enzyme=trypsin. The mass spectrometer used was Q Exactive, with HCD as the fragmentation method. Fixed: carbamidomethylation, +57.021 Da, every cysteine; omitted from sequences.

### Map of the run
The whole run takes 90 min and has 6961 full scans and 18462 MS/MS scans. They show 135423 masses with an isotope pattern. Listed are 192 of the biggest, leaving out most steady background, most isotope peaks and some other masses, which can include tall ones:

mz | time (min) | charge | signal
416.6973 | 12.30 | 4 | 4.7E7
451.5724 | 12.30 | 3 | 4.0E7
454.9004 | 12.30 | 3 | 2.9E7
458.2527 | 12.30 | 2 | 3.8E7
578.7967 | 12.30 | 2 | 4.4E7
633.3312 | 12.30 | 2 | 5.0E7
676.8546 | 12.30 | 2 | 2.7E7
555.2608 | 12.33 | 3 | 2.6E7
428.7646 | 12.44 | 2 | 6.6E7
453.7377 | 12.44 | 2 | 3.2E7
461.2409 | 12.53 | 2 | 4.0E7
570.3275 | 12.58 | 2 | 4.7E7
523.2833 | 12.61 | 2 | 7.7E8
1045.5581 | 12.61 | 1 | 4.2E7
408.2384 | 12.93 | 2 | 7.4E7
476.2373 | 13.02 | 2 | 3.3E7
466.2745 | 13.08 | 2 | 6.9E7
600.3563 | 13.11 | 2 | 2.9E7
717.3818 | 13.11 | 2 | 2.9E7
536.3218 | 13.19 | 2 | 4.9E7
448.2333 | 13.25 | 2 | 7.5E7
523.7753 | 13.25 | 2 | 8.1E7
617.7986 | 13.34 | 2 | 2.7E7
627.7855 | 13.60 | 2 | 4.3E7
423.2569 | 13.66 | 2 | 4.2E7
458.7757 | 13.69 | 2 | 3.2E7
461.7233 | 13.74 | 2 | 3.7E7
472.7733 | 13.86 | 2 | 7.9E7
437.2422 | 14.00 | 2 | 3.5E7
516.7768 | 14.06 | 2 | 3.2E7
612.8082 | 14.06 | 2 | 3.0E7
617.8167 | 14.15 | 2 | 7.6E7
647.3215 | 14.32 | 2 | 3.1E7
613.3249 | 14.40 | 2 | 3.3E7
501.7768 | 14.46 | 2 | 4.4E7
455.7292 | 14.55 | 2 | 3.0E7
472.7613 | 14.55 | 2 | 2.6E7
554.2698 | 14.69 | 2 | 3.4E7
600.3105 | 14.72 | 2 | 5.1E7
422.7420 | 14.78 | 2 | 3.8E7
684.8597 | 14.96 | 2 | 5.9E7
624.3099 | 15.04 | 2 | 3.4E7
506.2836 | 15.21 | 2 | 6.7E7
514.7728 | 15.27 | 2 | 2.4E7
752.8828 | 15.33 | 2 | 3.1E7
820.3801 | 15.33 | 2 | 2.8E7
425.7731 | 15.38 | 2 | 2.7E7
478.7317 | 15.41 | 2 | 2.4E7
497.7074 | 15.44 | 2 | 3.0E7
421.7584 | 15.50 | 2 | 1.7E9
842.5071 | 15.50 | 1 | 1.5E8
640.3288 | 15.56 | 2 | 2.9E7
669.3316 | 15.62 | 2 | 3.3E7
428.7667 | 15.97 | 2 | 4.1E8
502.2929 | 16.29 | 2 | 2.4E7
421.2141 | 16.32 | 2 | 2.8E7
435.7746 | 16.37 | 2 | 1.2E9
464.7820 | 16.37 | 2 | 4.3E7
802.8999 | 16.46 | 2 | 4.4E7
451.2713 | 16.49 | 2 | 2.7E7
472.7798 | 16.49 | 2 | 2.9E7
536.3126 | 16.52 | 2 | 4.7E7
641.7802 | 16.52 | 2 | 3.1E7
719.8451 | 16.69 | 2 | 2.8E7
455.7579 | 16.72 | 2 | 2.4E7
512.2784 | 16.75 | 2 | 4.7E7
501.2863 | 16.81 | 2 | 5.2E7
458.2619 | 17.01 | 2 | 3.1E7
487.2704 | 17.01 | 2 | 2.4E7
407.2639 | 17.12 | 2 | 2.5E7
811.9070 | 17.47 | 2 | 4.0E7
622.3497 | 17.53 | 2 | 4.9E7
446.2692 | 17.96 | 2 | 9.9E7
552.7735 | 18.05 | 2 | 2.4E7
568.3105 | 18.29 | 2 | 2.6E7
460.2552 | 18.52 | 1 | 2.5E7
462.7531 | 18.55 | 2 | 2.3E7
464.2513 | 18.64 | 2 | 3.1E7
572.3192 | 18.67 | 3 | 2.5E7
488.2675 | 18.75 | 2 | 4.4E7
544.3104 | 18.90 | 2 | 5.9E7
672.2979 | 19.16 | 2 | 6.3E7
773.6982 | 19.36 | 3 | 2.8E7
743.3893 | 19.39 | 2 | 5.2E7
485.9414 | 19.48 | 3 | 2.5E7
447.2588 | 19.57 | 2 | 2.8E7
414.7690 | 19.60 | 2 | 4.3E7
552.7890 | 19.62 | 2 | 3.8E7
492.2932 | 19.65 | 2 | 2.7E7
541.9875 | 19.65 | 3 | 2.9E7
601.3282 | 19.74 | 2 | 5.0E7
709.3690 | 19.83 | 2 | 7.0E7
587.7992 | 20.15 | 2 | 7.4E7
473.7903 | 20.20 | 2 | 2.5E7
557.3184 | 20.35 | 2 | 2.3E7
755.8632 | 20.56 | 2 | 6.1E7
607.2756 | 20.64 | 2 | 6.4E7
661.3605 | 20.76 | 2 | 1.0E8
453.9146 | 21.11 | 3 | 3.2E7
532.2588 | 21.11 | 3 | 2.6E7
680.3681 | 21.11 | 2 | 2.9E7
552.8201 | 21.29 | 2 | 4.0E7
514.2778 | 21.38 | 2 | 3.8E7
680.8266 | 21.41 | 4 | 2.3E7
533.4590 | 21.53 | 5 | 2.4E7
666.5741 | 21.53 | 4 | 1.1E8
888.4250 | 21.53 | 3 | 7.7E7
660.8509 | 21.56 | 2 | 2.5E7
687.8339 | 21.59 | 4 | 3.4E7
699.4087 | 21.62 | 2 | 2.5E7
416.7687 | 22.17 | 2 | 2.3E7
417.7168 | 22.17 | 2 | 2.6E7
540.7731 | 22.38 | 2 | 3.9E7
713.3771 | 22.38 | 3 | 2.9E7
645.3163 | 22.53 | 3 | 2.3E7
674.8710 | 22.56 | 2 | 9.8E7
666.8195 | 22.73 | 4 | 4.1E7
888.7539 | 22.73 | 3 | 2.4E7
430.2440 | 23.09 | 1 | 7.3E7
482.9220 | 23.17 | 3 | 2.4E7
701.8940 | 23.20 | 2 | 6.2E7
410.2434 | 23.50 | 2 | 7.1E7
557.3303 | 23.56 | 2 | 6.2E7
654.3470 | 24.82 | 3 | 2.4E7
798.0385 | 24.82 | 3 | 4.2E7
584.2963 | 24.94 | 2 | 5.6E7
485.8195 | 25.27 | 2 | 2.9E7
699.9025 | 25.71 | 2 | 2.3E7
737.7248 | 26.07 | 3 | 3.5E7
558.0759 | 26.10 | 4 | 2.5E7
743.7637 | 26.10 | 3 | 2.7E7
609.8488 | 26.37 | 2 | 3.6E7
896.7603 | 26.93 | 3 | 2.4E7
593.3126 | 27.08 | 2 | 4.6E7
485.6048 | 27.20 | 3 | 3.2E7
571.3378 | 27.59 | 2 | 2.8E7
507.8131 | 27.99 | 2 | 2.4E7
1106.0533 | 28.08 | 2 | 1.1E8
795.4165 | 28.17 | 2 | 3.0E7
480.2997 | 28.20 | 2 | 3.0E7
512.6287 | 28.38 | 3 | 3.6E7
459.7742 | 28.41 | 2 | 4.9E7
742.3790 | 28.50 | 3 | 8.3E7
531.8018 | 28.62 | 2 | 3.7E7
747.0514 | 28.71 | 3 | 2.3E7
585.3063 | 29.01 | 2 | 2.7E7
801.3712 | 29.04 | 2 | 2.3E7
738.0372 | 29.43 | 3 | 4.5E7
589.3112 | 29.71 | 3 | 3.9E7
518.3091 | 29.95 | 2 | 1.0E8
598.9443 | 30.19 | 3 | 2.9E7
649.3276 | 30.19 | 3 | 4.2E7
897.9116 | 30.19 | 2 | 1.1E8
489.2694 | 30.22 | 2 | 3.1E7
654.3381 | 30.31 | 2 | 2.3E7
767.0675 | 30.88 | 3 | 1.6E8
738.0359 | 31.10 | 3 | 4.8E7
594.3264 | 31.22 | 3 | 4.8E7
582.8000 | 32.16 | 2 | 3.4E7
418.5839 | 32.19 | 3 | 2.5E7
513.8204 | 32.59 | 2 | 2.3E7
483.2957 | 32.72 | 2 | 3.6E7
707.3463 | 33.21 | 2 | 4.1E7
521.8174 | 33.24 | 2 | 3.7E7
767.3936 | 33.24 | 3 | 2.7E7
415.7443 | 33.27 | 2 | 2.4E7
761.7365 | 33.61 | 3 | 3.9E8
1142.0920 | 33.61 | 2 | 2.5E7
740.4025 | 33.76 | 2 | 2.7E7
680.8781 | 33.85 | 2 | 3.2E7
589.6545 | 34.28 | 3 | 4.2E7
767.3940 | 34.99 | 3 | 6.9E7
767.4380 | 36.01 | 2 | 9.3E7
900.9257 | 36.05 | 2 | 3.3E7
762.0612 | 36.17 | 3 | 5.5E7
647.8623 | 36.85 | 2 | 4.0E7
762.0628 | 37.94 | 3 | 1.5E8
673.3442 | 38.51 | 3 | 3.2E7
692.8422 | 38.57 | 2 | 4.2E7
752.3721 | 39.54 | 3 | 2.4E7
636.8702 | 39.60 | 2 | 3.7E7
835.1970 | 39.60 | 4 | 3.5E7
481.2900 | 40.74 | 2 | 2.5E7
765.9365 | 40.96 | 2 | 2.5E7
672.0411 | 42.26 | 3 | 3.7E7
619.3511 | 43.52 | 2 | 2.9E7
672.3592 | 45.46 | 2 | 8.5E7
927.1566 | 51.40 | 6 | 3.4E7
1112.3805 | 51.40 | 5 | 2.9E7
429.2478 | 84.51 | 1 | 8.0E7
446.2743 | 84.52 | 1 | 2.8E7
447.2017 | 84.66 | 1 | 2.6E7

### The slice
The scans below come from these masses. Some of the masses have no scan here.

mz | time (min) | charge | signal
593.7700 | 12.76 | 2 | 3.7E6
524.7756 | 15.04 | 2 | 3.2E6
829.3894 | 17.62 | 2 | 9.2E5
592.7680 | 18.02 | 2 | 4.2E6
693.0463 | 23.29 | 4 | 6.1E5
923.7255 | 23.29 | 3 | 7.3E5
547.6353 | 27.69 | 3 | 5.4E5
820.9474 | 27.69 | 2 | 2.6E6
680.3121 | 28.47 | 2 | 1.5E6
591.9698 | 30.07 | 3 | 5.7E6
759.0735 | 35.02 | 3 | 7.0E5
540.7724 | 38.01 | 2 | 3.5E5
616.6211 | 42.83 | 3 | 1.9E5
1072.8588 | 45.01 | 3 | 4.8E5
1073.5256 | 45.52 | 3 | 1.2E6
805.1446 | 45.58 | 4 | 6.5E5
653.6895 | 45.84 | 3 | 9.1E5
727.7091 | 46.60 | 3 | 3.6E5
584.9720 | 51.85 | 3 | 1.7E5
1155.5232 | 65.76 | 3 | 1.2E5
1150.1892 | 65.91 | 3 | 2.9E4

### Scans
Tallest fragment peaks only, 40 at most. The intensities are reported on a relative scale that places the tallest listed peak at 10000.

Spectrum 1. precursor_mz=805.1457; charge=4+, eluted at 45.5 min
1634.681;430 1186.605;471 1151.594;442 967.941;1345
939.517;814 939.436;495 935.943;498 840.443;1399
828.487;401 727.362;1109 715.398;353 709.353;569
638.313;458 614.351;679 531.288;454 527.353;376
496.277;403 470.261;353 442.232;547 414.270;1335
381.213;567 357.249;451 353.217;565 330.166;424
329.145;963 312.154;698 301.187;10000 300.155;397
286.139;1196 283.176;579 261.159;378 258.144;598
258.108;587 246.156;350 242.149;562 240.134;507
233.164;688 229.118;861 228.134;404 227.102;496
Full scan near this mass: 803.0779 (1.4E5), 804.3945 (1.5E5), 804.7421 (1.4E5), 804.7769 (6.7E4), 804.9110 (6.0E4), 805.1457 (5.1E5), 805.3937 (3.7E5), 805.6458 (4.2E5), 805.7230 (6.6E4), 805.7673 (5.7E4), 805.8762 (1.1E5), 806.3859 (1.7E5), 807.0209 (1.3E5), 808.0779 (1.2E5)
Likeliest peptide: EGVIQEALVETIGCTGMTHSAAM[Oxidation]ASEILPGK with an M+1 precursor - 55%; EGVIQEALVETIGCTGM[Oxidation]THSAAMASEILPGK with an M+1 precursor - 30%; other - 15%
The doubt is over which residue is modified.
Peak labels, taking the likeliest candidate: y3 (301.19), b8 (840.44), y19++ (967.94), y4 (414.27), b3 (286.14), b7 (727.36), int(QEA) (329.15), int(VE) (229.12), b9 (939.52), int(VET-H2O) (312.15), a3 (258.14), int(QE) (258.11), y3-H2O (283.18), b7-H2O (709.35), b4-H2O (381.21), int(IQ) (242.15), int(IQEA) (442.23), y19-CH4SO++ (935.94), y18++ (939.44), b6-H2O (638.31), b11-H2O (1151.59), int(VET) (330.17), y5 (527.35), int(VIQE) (470.26)

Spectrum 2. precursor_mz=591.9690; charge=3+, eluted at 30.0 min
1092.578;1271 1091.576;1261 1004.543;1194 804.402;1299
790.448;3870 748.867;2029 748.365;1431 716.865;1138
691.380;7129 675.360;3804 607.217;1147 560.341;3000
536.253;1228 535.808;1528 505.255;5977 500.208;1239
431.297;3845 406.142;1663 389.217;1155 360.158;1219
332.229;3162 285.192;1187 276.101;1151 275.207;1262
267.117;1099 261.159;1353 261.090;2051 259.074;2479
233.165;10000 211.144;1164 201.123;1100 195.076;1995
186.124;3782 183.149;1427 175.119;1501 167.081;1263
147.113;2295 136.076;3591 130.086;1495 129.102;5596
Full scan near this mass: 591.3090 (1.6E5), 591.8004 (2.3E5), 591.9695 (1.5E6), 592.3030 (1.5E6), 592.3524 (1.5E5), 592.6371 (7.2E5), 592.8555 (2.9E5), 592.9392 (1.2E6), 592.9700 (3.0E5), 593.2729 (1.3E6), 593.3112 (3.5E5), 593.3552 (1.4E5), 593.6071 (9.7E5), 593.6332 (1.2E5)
Likeliest peptide: FIQM[Oxidation]FSDVVMEVGKK - 70%; FIQMYSDVVMEVGKK - 30%
Another sequence also explains some of the peaks.
Peak labels, taking the likeliest candidate: a2 (233.17), y6 (691.38), y1-H2O (129.10), y7 (790.45), y4 (431.30), int(GK) (186.12), y3 (332.23), y5 (560.34), y1 (147.11), int(ME) (261.09), y13-H2O++ 13C (748.87), y1-NH3 (130.09), y13-H2O++ (748.37), b2 (261.16), y10 13C (1092.58), y2 (275.21), y10 (1091.58), b4 (536.25), int(VME) (360.16), y9 (1004.54), int(VGK) (285.19), b3 (389.22), int(QM[Oxidation]) (276.10)

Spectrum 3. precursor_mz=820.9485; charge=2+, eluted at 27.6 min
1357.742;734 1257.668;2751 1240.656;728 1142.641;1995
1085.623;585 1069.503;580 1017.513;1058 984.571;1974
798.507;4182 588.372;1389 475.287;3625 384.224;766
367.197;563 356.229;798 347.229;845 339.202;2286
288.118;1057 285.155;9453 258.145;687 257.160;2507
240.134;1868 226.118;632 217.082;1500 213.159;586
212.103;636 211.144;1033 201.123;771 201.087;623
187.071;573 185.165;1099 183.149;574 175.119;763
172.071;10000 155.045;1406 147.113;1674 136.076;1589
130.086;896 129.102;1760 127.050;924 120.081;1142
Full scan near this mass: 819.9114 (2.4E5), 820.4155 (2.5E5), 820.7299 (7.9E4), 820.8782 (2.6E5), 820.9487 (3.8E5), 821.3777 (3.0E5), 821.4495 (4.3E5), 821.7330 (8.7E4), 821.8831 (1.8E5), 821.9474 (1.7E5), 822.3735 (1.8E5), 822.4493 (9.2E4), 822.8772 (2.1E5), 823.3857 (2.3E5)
Likeliest peptide: GNLVDGTGEPLIGATVK - 99%
Peak labels: b2 (172.07), b3 (285.16), y8 (798.51), y5 (475.29), y13 (1257.67), a3 (257.16), y12 (1142.64), y10 (984.57), y1-H2O (129.10), y1 (147.11), b2-NH3 (155.05), y6 (588.37), int(LV-CO) (185.17), int(TGE) (288.12), int(PL) (211.14), y1-NH3 (130.09), y3 (347.23), a4 (356.23), int(TV) (201.12), b4 (384.22), int(LV) (213.16), y11 (1085.62), int(PL-CO) (183.15), int(GE) (187.07), b4-NH3 (367.20)

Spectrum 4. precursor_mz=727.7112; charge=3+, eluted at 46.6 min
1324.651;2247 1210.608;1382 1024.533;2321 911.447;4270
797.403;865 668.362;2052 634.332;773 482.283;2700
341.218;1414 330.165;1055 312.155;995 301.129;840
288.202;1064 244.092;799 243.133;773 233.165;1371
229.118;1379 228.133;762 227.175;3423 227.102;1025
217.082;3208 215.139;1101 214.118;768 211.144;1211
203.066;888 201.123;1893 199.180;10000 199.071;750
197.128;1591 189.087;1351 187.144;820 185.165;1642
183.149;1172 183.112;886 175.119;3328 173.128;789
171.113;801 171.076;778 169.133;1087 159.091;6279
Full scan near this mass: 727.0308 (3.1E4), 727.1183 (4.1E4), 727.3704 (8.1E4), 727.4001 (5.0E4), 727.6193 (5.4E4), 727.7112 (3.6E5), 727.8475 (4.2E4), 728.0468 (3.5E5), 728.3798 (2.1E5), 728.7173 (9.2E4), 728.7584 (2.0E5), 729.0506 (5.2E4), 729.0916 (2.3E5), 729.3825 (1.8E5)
Likeliest peptide: LLSEIDSVNWINEWGHIR - 99%
Peak labels: a2 (199.18), imm. W (159.09), y7 (911.45), b2 (227.18), y1 (175.12), int(SE) (217.08), y4 (482.28), y8 (1024.53), y10 (1324.65), y5 (668.36), int(LS) (201.12), y9 (1210.61), int(ID) (229.12), int(SE-CO) (189.09), int(EI-CO) (215.14), y2 (288.20), int(LSE) (330.17), int(LSE-H2O) (312.16), int(DS) (203.07), int(LS-H2O) (183.11), y6 (797.40), int(NW) (301.13), int(NE) (244.09), int(LS-CO) (173.13), int(EI) (243.13), int(VN) (214.12), int(IN) (228.13), int(SE-H2O) (199.07)

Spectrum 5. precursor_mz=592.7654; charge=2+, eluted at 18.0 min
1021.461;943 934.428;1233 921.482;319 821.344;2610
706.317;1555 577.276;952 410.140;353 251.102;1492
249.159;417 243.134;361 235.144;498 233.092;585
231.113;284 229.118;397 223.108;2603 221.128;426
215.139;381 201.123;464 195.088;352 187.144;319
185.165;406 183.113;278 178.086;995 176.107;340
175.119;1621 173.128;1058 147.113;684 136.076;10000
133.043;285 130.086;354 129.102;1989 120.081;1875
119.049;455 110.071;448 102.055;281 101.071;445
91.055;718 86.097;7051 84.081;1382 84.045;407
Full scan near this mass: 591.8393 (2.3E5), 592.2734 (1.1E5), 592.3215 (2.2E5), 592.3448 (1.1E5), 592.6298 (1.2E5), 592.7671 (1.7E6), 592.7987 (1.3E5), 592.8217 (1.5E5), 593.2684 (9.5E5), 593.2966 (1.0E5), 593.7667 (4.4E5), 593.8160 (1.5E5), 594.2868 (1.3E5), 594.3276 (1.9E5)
Likeliest peptide: YSIDECLER - 99%
Peak labels: imm. Y (136.08), imm. L/I (86.10), y6 (821.34), a2 (223.11), y1 (175.12), y5 (706.32), b2 (251.10), y7 (934.43), int(SI-CO) (173.13), y4 (577.28), y8 (1021.46), b2-H2O (233.09), int(SI) (201.12), imm. E-H2O (84.05), int(ID) (229.12), int(LE-CO) (215.14), int(LE) (243.13), imm. C(cam) (133.04), imm. E (102.06), int(SI-H2O) (183.11)

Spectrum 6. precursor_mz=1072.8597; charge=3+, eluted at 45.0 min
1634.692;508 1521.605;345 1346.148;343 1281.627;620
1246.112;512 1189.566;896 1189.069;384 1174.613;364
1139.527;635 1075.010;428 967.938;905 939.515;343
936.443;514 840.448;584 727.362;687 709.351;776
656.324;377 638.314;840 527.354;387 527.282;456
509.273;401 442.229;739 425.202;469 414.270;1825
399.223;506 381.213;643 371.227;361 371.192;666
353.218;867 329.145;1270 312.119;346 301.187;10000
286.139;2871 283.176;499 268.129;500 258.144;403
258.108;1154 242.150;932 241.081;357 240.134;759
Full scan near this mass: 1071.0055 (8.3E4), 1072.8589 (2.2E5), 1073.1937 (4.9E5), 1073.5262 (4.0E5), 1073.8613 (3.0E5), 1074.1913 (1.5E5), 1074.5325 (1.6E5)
Likeliest peptide: EGVIQEALVETIGCTGM[Oxidation]THSAAMASEILPGK - 50%; DGIIQEALVETIGCTGM[Oxidation]THSAAMASEILPGK - 35%; other - 15%
Another sequence also explains some of the peaks.
Peak labels, taking the likeliest candidate: y3 (301.19), b3 (286.14), y4 (414.27), int(QEA) (329.15), int(QE) (258.11), int(IQ) (242.15), y19++ (967.94), y23++ 13C (1189.57), b6-H2O (638.31), b7-H2O (709.35), int(IQEA) (442.23), b7 (727.36), int(IQE) (371.19), b4-H2O (381.21), y22++ (1139.53), b8 (840.45), b4 (399.22), b3-H2O (268.13), y3-H2O (283.18), b5 (527.28), y21++ (1075.01), a3 (258.14), b5-H2O (509.27), y5 (527.35), y23++ (1189.07), b6 (656.32), y12 (1174.61), a4 (371.23), b9 (939.52)

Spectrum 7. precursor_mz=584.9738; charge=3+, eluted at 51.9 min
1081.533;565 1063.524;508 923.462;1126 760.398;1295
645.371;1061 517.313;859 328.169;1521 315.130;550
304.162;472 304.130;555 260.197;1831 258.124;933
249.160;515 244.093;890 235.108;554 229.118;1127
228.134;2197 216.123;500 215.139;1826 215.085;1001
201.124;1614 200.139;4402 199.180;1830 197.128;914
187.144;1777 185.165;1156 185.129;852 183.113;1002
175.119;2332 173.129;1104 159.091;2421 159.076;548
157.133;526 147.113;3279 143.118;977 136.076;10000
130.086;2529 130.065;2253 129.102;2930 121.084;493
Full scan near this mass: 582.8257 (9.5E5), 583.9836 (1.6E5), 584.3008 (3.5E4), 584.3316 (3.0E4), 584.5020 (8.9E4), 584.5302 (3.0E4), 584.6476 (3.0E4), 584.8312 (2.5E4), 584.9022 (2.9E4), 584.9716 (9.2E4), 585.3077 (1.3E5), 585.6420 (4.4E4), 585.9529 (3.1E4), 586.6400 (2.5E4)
Likeliest peptide: NLMTLVGTYDQAWLK - 99%
Peak labels: imm. Y (136.08), a2 (200.14), y1 (147.11), y1-H2O (129.10), y1-NH3 (130.09), imm. W (159.09), b2 (228.13), y2 (260.20), int(TL) (215.14), int(TL-CO) (187.14), y6 (760.40), y7 (923.46), y5 (645.37), int(AW) (258.12), int(TL-H2O) (197.13), int(DQ) (244.09), y4 (517.31), y9 (1081.53), int(DQA) (315.13), int(GT) (159.08), y9-H2O (1063.52)

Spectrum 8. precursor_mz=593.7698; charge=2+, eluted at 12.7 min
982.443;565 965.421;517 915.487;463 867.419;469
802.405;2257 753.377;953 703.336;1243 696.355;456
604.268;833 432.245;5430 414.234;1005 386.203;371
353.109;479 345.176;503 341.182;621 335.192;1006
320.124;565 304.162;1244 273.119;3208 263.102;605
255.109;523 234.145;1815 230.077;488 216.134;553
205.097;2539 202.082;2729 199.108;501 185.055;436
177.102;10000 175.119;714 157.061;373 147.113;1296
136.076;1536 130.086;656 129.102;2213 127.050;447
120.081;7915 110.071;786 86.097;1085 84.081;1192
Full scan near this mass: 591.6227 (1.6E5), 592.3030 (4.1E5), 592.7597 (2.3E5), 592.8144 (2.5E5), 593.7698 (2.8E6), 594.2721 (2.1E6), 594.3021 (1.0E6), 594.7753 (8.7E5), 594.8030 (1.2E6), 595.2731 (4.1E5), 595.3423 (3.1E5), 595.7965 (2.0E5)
Likeliest peptide: GFDNGTYPTSK - 90%
Peak labels: a2 (177.10), imm. F (120.08), y4 (432.25), int(NGT) (273.12), int(DN-CO) (202.08), b2 (205.10), y1-H2O (129.10), y2 (234.15), imm. Y (136.08), y1 (147.11), imm. K-NH3 (84.08), y3 (335.19), y4-H2O (414.23), y7 (753.38), y1-NH3 (130.09), int(FD) (263.10), y9 (982.44), b3 (320.12), y2-H2O (216.13), int(NGT-H2O) (255.11), y9-NH3 (965.42), int(PT) (199.11), int(DN) (230.08), y8 (867.42), y6 (696.36)

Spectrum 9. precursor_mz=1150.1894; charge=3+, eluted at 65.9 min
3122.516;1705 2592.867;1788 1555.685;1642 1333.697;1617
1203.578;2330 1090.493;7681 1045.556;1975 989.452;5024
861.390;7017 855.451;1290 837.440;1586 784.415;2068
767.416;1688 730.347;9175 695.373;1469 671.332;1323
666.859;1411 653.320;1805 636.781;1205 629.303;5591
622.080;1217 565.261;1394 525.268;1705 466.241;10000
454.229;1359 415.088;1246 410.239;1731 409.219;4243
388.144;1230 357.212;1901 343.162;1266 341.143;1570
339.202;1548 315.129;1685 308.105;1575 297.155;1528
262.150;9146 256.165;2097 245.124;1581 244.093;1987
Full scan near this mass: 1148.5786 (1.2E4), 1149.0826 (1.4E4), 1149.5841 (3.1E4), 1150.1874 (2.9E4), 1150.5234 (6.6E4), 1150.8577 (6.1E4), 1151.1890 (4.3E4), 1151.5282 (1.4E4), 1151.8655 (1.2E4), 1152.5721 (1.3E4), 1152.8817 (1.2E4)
Likeliest peptide: AALTADEIATEADFFCFGTNDLTQMTFGFSR with an M+1 precursor - 50%; AALTADEIATEADFFCFGTN[Deamidated]DLTQMTFGFSR - 10%; other - 40%
Deamidation and a 13C precursor both add about 1 Da.
Peak labels, taking the likeliest candidate: y4 (466.24), y2 (262.15), y3 (409.22), b3 (256.17), b4 (357.21), b5-H2O (410.24), b6-H2O (525.27), y2-NH3 (245.12), b4-H2O (339.20), int(NDL) (343.16), int(GTND) (388.14)

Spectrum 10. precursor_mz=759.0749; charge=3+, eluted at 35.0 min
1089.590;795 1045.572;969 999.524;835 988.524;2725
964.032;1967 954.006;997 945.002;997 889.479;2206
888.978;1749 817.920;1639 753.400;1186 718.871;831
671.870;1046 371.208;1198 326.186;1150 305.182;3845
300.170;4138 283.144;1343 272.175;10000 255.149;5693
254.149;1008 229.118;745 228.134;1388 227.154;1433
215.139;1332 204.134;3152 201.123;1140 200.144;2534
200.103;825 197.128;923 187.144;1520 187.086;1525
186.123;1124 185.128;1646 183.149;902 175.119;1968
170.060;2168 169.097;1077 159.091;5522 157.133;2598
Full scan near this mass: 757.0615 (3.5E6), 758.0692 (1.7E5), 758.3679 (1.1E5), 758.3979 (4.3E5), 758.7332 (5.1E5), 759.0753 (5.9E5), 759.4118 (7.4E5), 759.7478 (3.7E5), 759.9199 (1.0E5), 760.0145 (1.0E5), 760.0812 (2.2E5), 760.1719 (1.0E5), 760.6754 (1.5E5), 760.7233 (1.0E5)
Likeliest peptide: WLAQGTIYPDRIESLNITGK - 90%
Peak labels: a2 (272.18), imm. W (159.09), b2 (300.17), y3 (305.18), y2 (204.13), y18++ (988.52), int(LA-CO) (157.13), y16++ 13C (889.48), y16++ (888.98), int(LA) (185.13), int(TI-CO) (187.14), int(LN) (228.13), int(TI) (215.14), b3 (371.21), y13++ (753.40), y4-NH3++ (201.12), y2-H2O (186.12), y12++ (671.87), int(TI-H2O) (197.13), int(AQ) (200.10)

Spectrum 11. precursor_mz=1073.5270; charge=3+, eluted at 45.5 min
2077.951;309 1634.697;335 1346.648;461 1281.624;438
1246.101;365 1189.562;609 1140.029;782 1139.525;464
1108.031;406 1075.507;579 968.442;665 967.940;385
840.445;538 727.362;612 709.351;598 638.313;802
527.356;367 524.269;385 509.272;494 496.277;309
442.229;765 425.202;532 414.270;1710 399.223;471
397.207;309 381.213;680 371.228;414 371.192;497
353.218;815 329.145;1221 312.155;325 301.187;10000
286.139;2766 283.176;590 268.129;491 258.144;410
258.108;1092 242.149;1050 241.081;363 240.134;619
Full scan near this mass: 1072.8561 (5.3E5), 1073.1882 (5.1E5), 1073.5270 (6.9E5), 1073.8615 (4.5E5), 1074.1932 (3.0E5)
Likeliest peptide: EGVIQEALVETIGCTGMTHSAAM[Oxidation]ASEILPGK with an M+2 precursor - 55%; EGVIQEALVETIGCTGM[Oxidation]THSAAMASEILPGK with an M+2 precursor - 35%
The doubt is over which residue is modified.
Peak labels, taking the likeliest candidate: y3 (301.19), b3 (286.14), y4 (414.27), int(QEA) (329.15), int(QE) (258.11), int(IQ) (242.15), b6-H2O (638.31), y22++ 13C (1140.03), int(IQEA) (442.23), b4-H2O (381.21), y19++ 13C (968.44), b7 (727.36), b7-H2O (709.35), y3-H2O (283.18), b8 (840.45), int(IQE) (371.19), b5-H2O (509.27), b3-H2O (268.13), b4 (399.22), y22++ (1139.53), a4 (371.23), a3 (258.14), y19++ (967.94), y5 (527.36)

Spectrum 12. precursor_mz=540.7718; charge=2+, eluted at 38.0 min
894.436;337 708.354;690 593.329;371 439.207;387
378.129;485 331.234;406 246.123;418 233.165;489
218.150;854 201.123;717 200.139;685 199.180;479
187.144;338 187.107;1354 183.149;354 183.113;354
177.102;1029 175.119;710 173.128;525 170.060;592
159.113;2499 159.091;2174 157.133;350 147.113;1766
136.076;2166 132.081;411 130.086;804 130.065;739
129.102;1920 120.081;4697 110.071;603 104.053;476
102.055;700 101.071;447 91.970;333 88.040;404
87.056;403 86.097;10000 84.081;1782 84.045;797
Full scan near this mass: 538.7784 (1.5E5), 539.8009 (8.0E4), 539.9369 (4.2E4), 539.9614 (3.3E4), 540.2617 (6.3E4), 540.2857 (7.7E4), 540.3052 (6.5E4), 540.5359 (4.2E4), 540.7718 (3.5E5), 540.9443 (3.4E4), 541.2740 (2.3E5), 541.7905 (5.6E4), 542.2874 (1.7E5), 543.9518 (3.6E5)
Likeliest peptide: VSWDDFLAK - 99%
Peak labels: imm. L/I (86.10), imm. F (120.08), a2 (159.11), imm. W (159.09), y1-H2O (129.10), imm. K-NH3 (84.08), y1 (147.11), b2 (187.11), y2 (218.15), y1-NH3 (130.09), y2-NH3 (201.12), y6 (708.35), y2-H2O (200.14), int(DDF) (378.13), y3 (331.23), imm. D (88.04), y7-NH3++ (439.21), y5 (593.33), y7 (894.44)

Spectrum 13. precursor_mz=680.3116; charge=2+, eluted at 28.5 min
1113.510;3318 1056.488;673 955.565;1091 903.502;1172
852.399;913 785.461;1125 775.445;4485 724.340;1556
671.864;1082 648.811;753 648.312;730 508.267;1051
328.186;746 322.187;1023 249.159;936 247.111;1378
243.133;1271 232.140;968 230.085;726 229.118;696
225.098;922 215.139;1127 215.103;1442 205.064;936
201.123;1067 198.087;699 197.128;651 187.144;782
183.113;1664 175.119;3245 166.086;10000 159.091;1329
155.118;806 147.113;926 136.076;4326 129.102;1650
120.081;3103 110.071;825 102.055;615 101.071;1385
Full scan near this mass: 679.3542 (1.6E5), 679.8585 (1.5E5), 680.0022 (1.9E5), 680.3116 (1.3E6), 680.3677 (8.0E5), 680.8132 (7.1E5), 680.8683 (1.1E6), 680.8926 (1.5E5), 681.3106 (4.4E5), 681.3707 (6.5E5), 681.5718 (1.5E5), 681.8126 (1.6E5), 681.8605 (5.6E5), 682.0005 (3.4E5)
Likeliest peptide: VM[Oxidation]GGFQSEWFR - 99%
Peak labels: y9 (1113.51), y1 (175.12), imm. F (120.08), b2-CH4SO (183.11), y5 (724.34), imm. Q (101.07), b2 (247.11), imm. W (159.09), y3 (508.27), y2 (322.19), y6 (852.40), p-CH4SO++ 13C (648.81), p-CH4SO++ (648.31), y8 (1056.49), imm. E (102.06)

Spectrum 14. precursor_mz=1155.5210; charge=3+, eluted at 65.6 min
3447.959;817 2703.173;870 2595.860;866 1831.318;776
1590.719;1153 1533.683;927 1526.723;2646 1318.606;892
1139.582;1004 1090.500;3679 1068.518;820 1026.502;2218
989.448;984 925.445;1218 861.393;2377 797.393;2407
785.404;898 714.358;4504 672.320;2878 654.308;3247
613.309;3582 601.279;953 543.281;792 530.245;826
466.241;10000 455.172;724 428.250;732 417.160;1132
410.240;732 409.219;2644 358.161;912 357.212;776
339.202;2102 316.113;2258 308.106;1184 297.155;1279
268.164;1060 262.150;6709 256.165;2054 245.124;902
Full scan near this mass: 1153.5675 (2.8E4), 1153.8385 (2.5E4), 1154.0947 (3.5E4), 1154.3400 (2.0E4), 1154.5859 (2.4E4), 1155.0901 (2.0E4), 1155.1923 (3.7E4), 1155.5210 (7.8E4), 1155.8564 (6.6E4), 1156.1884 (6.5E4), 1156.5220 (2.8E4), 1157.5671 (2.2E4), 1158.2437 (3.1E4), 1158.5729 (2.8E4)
Likeliest peptide: AALTADEIATEADFFCFGTNDLTQM[Oxidation]TFGFSR with an M+1 precursor - 99%
Peak labels: y4 (466.24), y2 (262.15), y6 (714.36), y9 (1090.50), y5 (613.31), b7-H2O (654.31), b7 (672.32), y14-CH4SO (1526.72), y3 (409.22), y7-CH4SO (797.39), y7 (861.39), int(ADE) (316.11), y9-CH4SO (1026.50), b4-H2O (339.20), b3 (256.17), y8-CH4SO (925.45), int(FC) (308.11), y14 (1590.72), int(TADE) (417.16), y10-CH4SO (1139.58), y8 (989.45), int(DEI) (358.16), y2-NH3 (245.12), b8 (785.40), y11 (1318.61), b11-H2O (1068.52), b6 (543.28), b4 (357.21), b5 (428.25), b5-H2O (410.24), int(FFC) (455.17)

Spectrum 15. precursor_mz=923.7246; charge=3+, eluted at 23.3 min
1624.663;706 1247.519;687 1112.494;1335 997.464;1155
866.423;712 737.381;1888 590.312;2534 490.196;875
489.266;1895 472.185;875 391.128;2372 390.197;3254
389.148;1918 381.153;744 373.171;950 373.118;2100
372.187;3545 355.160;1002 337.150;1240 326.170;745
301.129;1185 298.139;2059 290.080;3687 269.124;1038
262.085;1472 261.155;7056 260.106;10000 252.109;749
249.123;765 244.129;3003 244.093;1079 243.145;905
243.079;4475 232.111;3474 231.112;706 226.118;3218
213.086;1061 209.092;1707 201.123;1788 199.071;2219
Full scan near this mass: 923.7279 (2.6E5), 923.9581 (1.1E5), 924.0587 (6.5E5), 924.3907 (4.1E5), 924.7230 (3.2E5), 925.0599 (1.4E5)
Likeliest peptide: VCETLENHYHDMQDMEFTVENK - 99%
Peak labels: b2 (260.11), y2 (261.16), int(CE) (290.08), y3-H2O (372.19), a2 (232.11), y3 (390.20), y2-NH3 (244.13), y5 (590.31), int(CET) (391.13), int(CET-H2O) (373.12), b3 (389.15), y4 (489.27), y6 (737.38), int(TV) (201.12), int(CE-CO) (262.09), y9 (1112.49), int(HY) (301.13), y8 (997.46), int(EN) (244.09), y3-NH3 (373.17), y2-H2O (243.15), b4-H2O (472.19), b4 (490.20), int(FT) (249.12), int(NH) (252.11), int(ENH) (381.15), y7 (866.42), int(FT-H2O) (231.11)

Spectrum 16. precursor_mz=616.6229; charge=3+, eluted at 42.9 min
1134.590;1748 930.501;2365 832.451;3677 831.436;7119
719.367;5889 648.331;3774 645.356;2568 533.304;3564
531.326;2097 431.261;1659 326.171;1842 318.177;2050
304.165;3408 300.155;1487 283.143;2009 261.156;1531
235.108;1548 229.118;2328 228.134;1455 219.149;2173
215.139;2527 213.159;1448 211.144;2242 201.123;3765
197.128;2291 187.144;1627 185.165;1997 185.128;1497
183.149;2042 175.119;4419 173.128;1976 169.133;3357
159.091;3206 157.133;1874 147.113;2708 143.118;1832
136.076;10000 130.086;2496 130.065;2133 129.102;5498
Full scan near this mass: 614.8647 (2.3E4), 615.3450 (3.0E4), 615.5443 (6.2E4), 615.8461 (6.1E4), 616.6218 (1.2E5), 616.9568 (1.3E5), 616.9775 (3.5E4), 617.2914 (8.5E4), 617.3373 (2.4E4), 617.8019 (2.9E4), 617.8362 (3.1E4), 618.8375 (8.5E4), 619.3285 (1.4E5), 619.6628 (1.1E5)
Likeliest peptide: N[Deamidated]GDGSPVECVIADSTIGR - 70%; NGDGSPVECVIADSTIGR with an M+1 precursor - 10%; other - 20%
Deamidation and a 13C precursor both add about 1 Da.
Peak labels, taking the likeliest candidate: y7 (719.37), y1 (175.12), y6 (648.33), y8 (832.45), y5 (533.30)

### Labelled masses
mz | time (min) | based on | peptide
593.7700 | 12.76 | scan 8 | GFDNGTYPTSK
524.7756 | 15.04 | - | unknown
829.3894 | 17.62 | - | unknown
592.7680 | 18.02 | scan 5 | YSIDECLER
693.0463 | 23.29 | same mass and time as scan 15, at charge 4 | VCETLENHYHDMQDMEFTVENK
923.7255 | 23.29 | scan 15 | VCETLENHYHDMQDMEFTVENK
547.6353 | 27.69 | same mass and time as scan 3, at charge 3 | GNLVDGTGEPLIGATVK
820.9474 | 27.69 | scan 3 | GNLVDGTGEPLIGATVK
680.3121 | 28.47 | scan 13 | VM[Oxidation]GGFQSEWFR
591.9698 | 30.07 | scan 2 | FIQM[Oxidation]FSDVVMEVGKK (uncertain)
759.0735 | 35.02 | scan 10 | WLAQGTIYPDRIESLNITGK
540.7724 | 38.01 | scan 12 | VSWDDFLAK
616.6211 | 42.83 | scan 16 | N[Deamidated]GDGSPVECVIADSTIGR (uncertain)
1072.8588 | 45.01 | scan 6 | EGVIQEALVETIGCTGM[Oxidation]THSAAMASEILPGK (uncertain)
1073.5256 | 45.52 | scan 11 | EGVIQEALVETIGCTGMTHSAAM[Oxidation]ASEILPGK with an M+2 precursor (site uncertain)
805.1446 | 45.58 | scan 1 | EGVIQEALVETIGCTGMTHSAAM[Oxidation]ASEILPGK with an M+1 precursor (site uncertain)
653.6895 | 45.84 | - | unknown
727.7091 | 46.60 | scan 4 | LLSEIDSVNWINEWGHIR
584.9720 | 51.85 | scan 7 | NLMTLVGTYDQAWLK
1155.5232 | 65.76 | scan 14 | AALTADEIATEADFFCFGTNDLTQM[Oxidation]TFGFSR with an M+1 precursor
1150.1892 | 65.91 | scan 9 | AALTADEIATEADFFCFGTNDLTQMTFGFSR with an M+1 precursor (only a guess)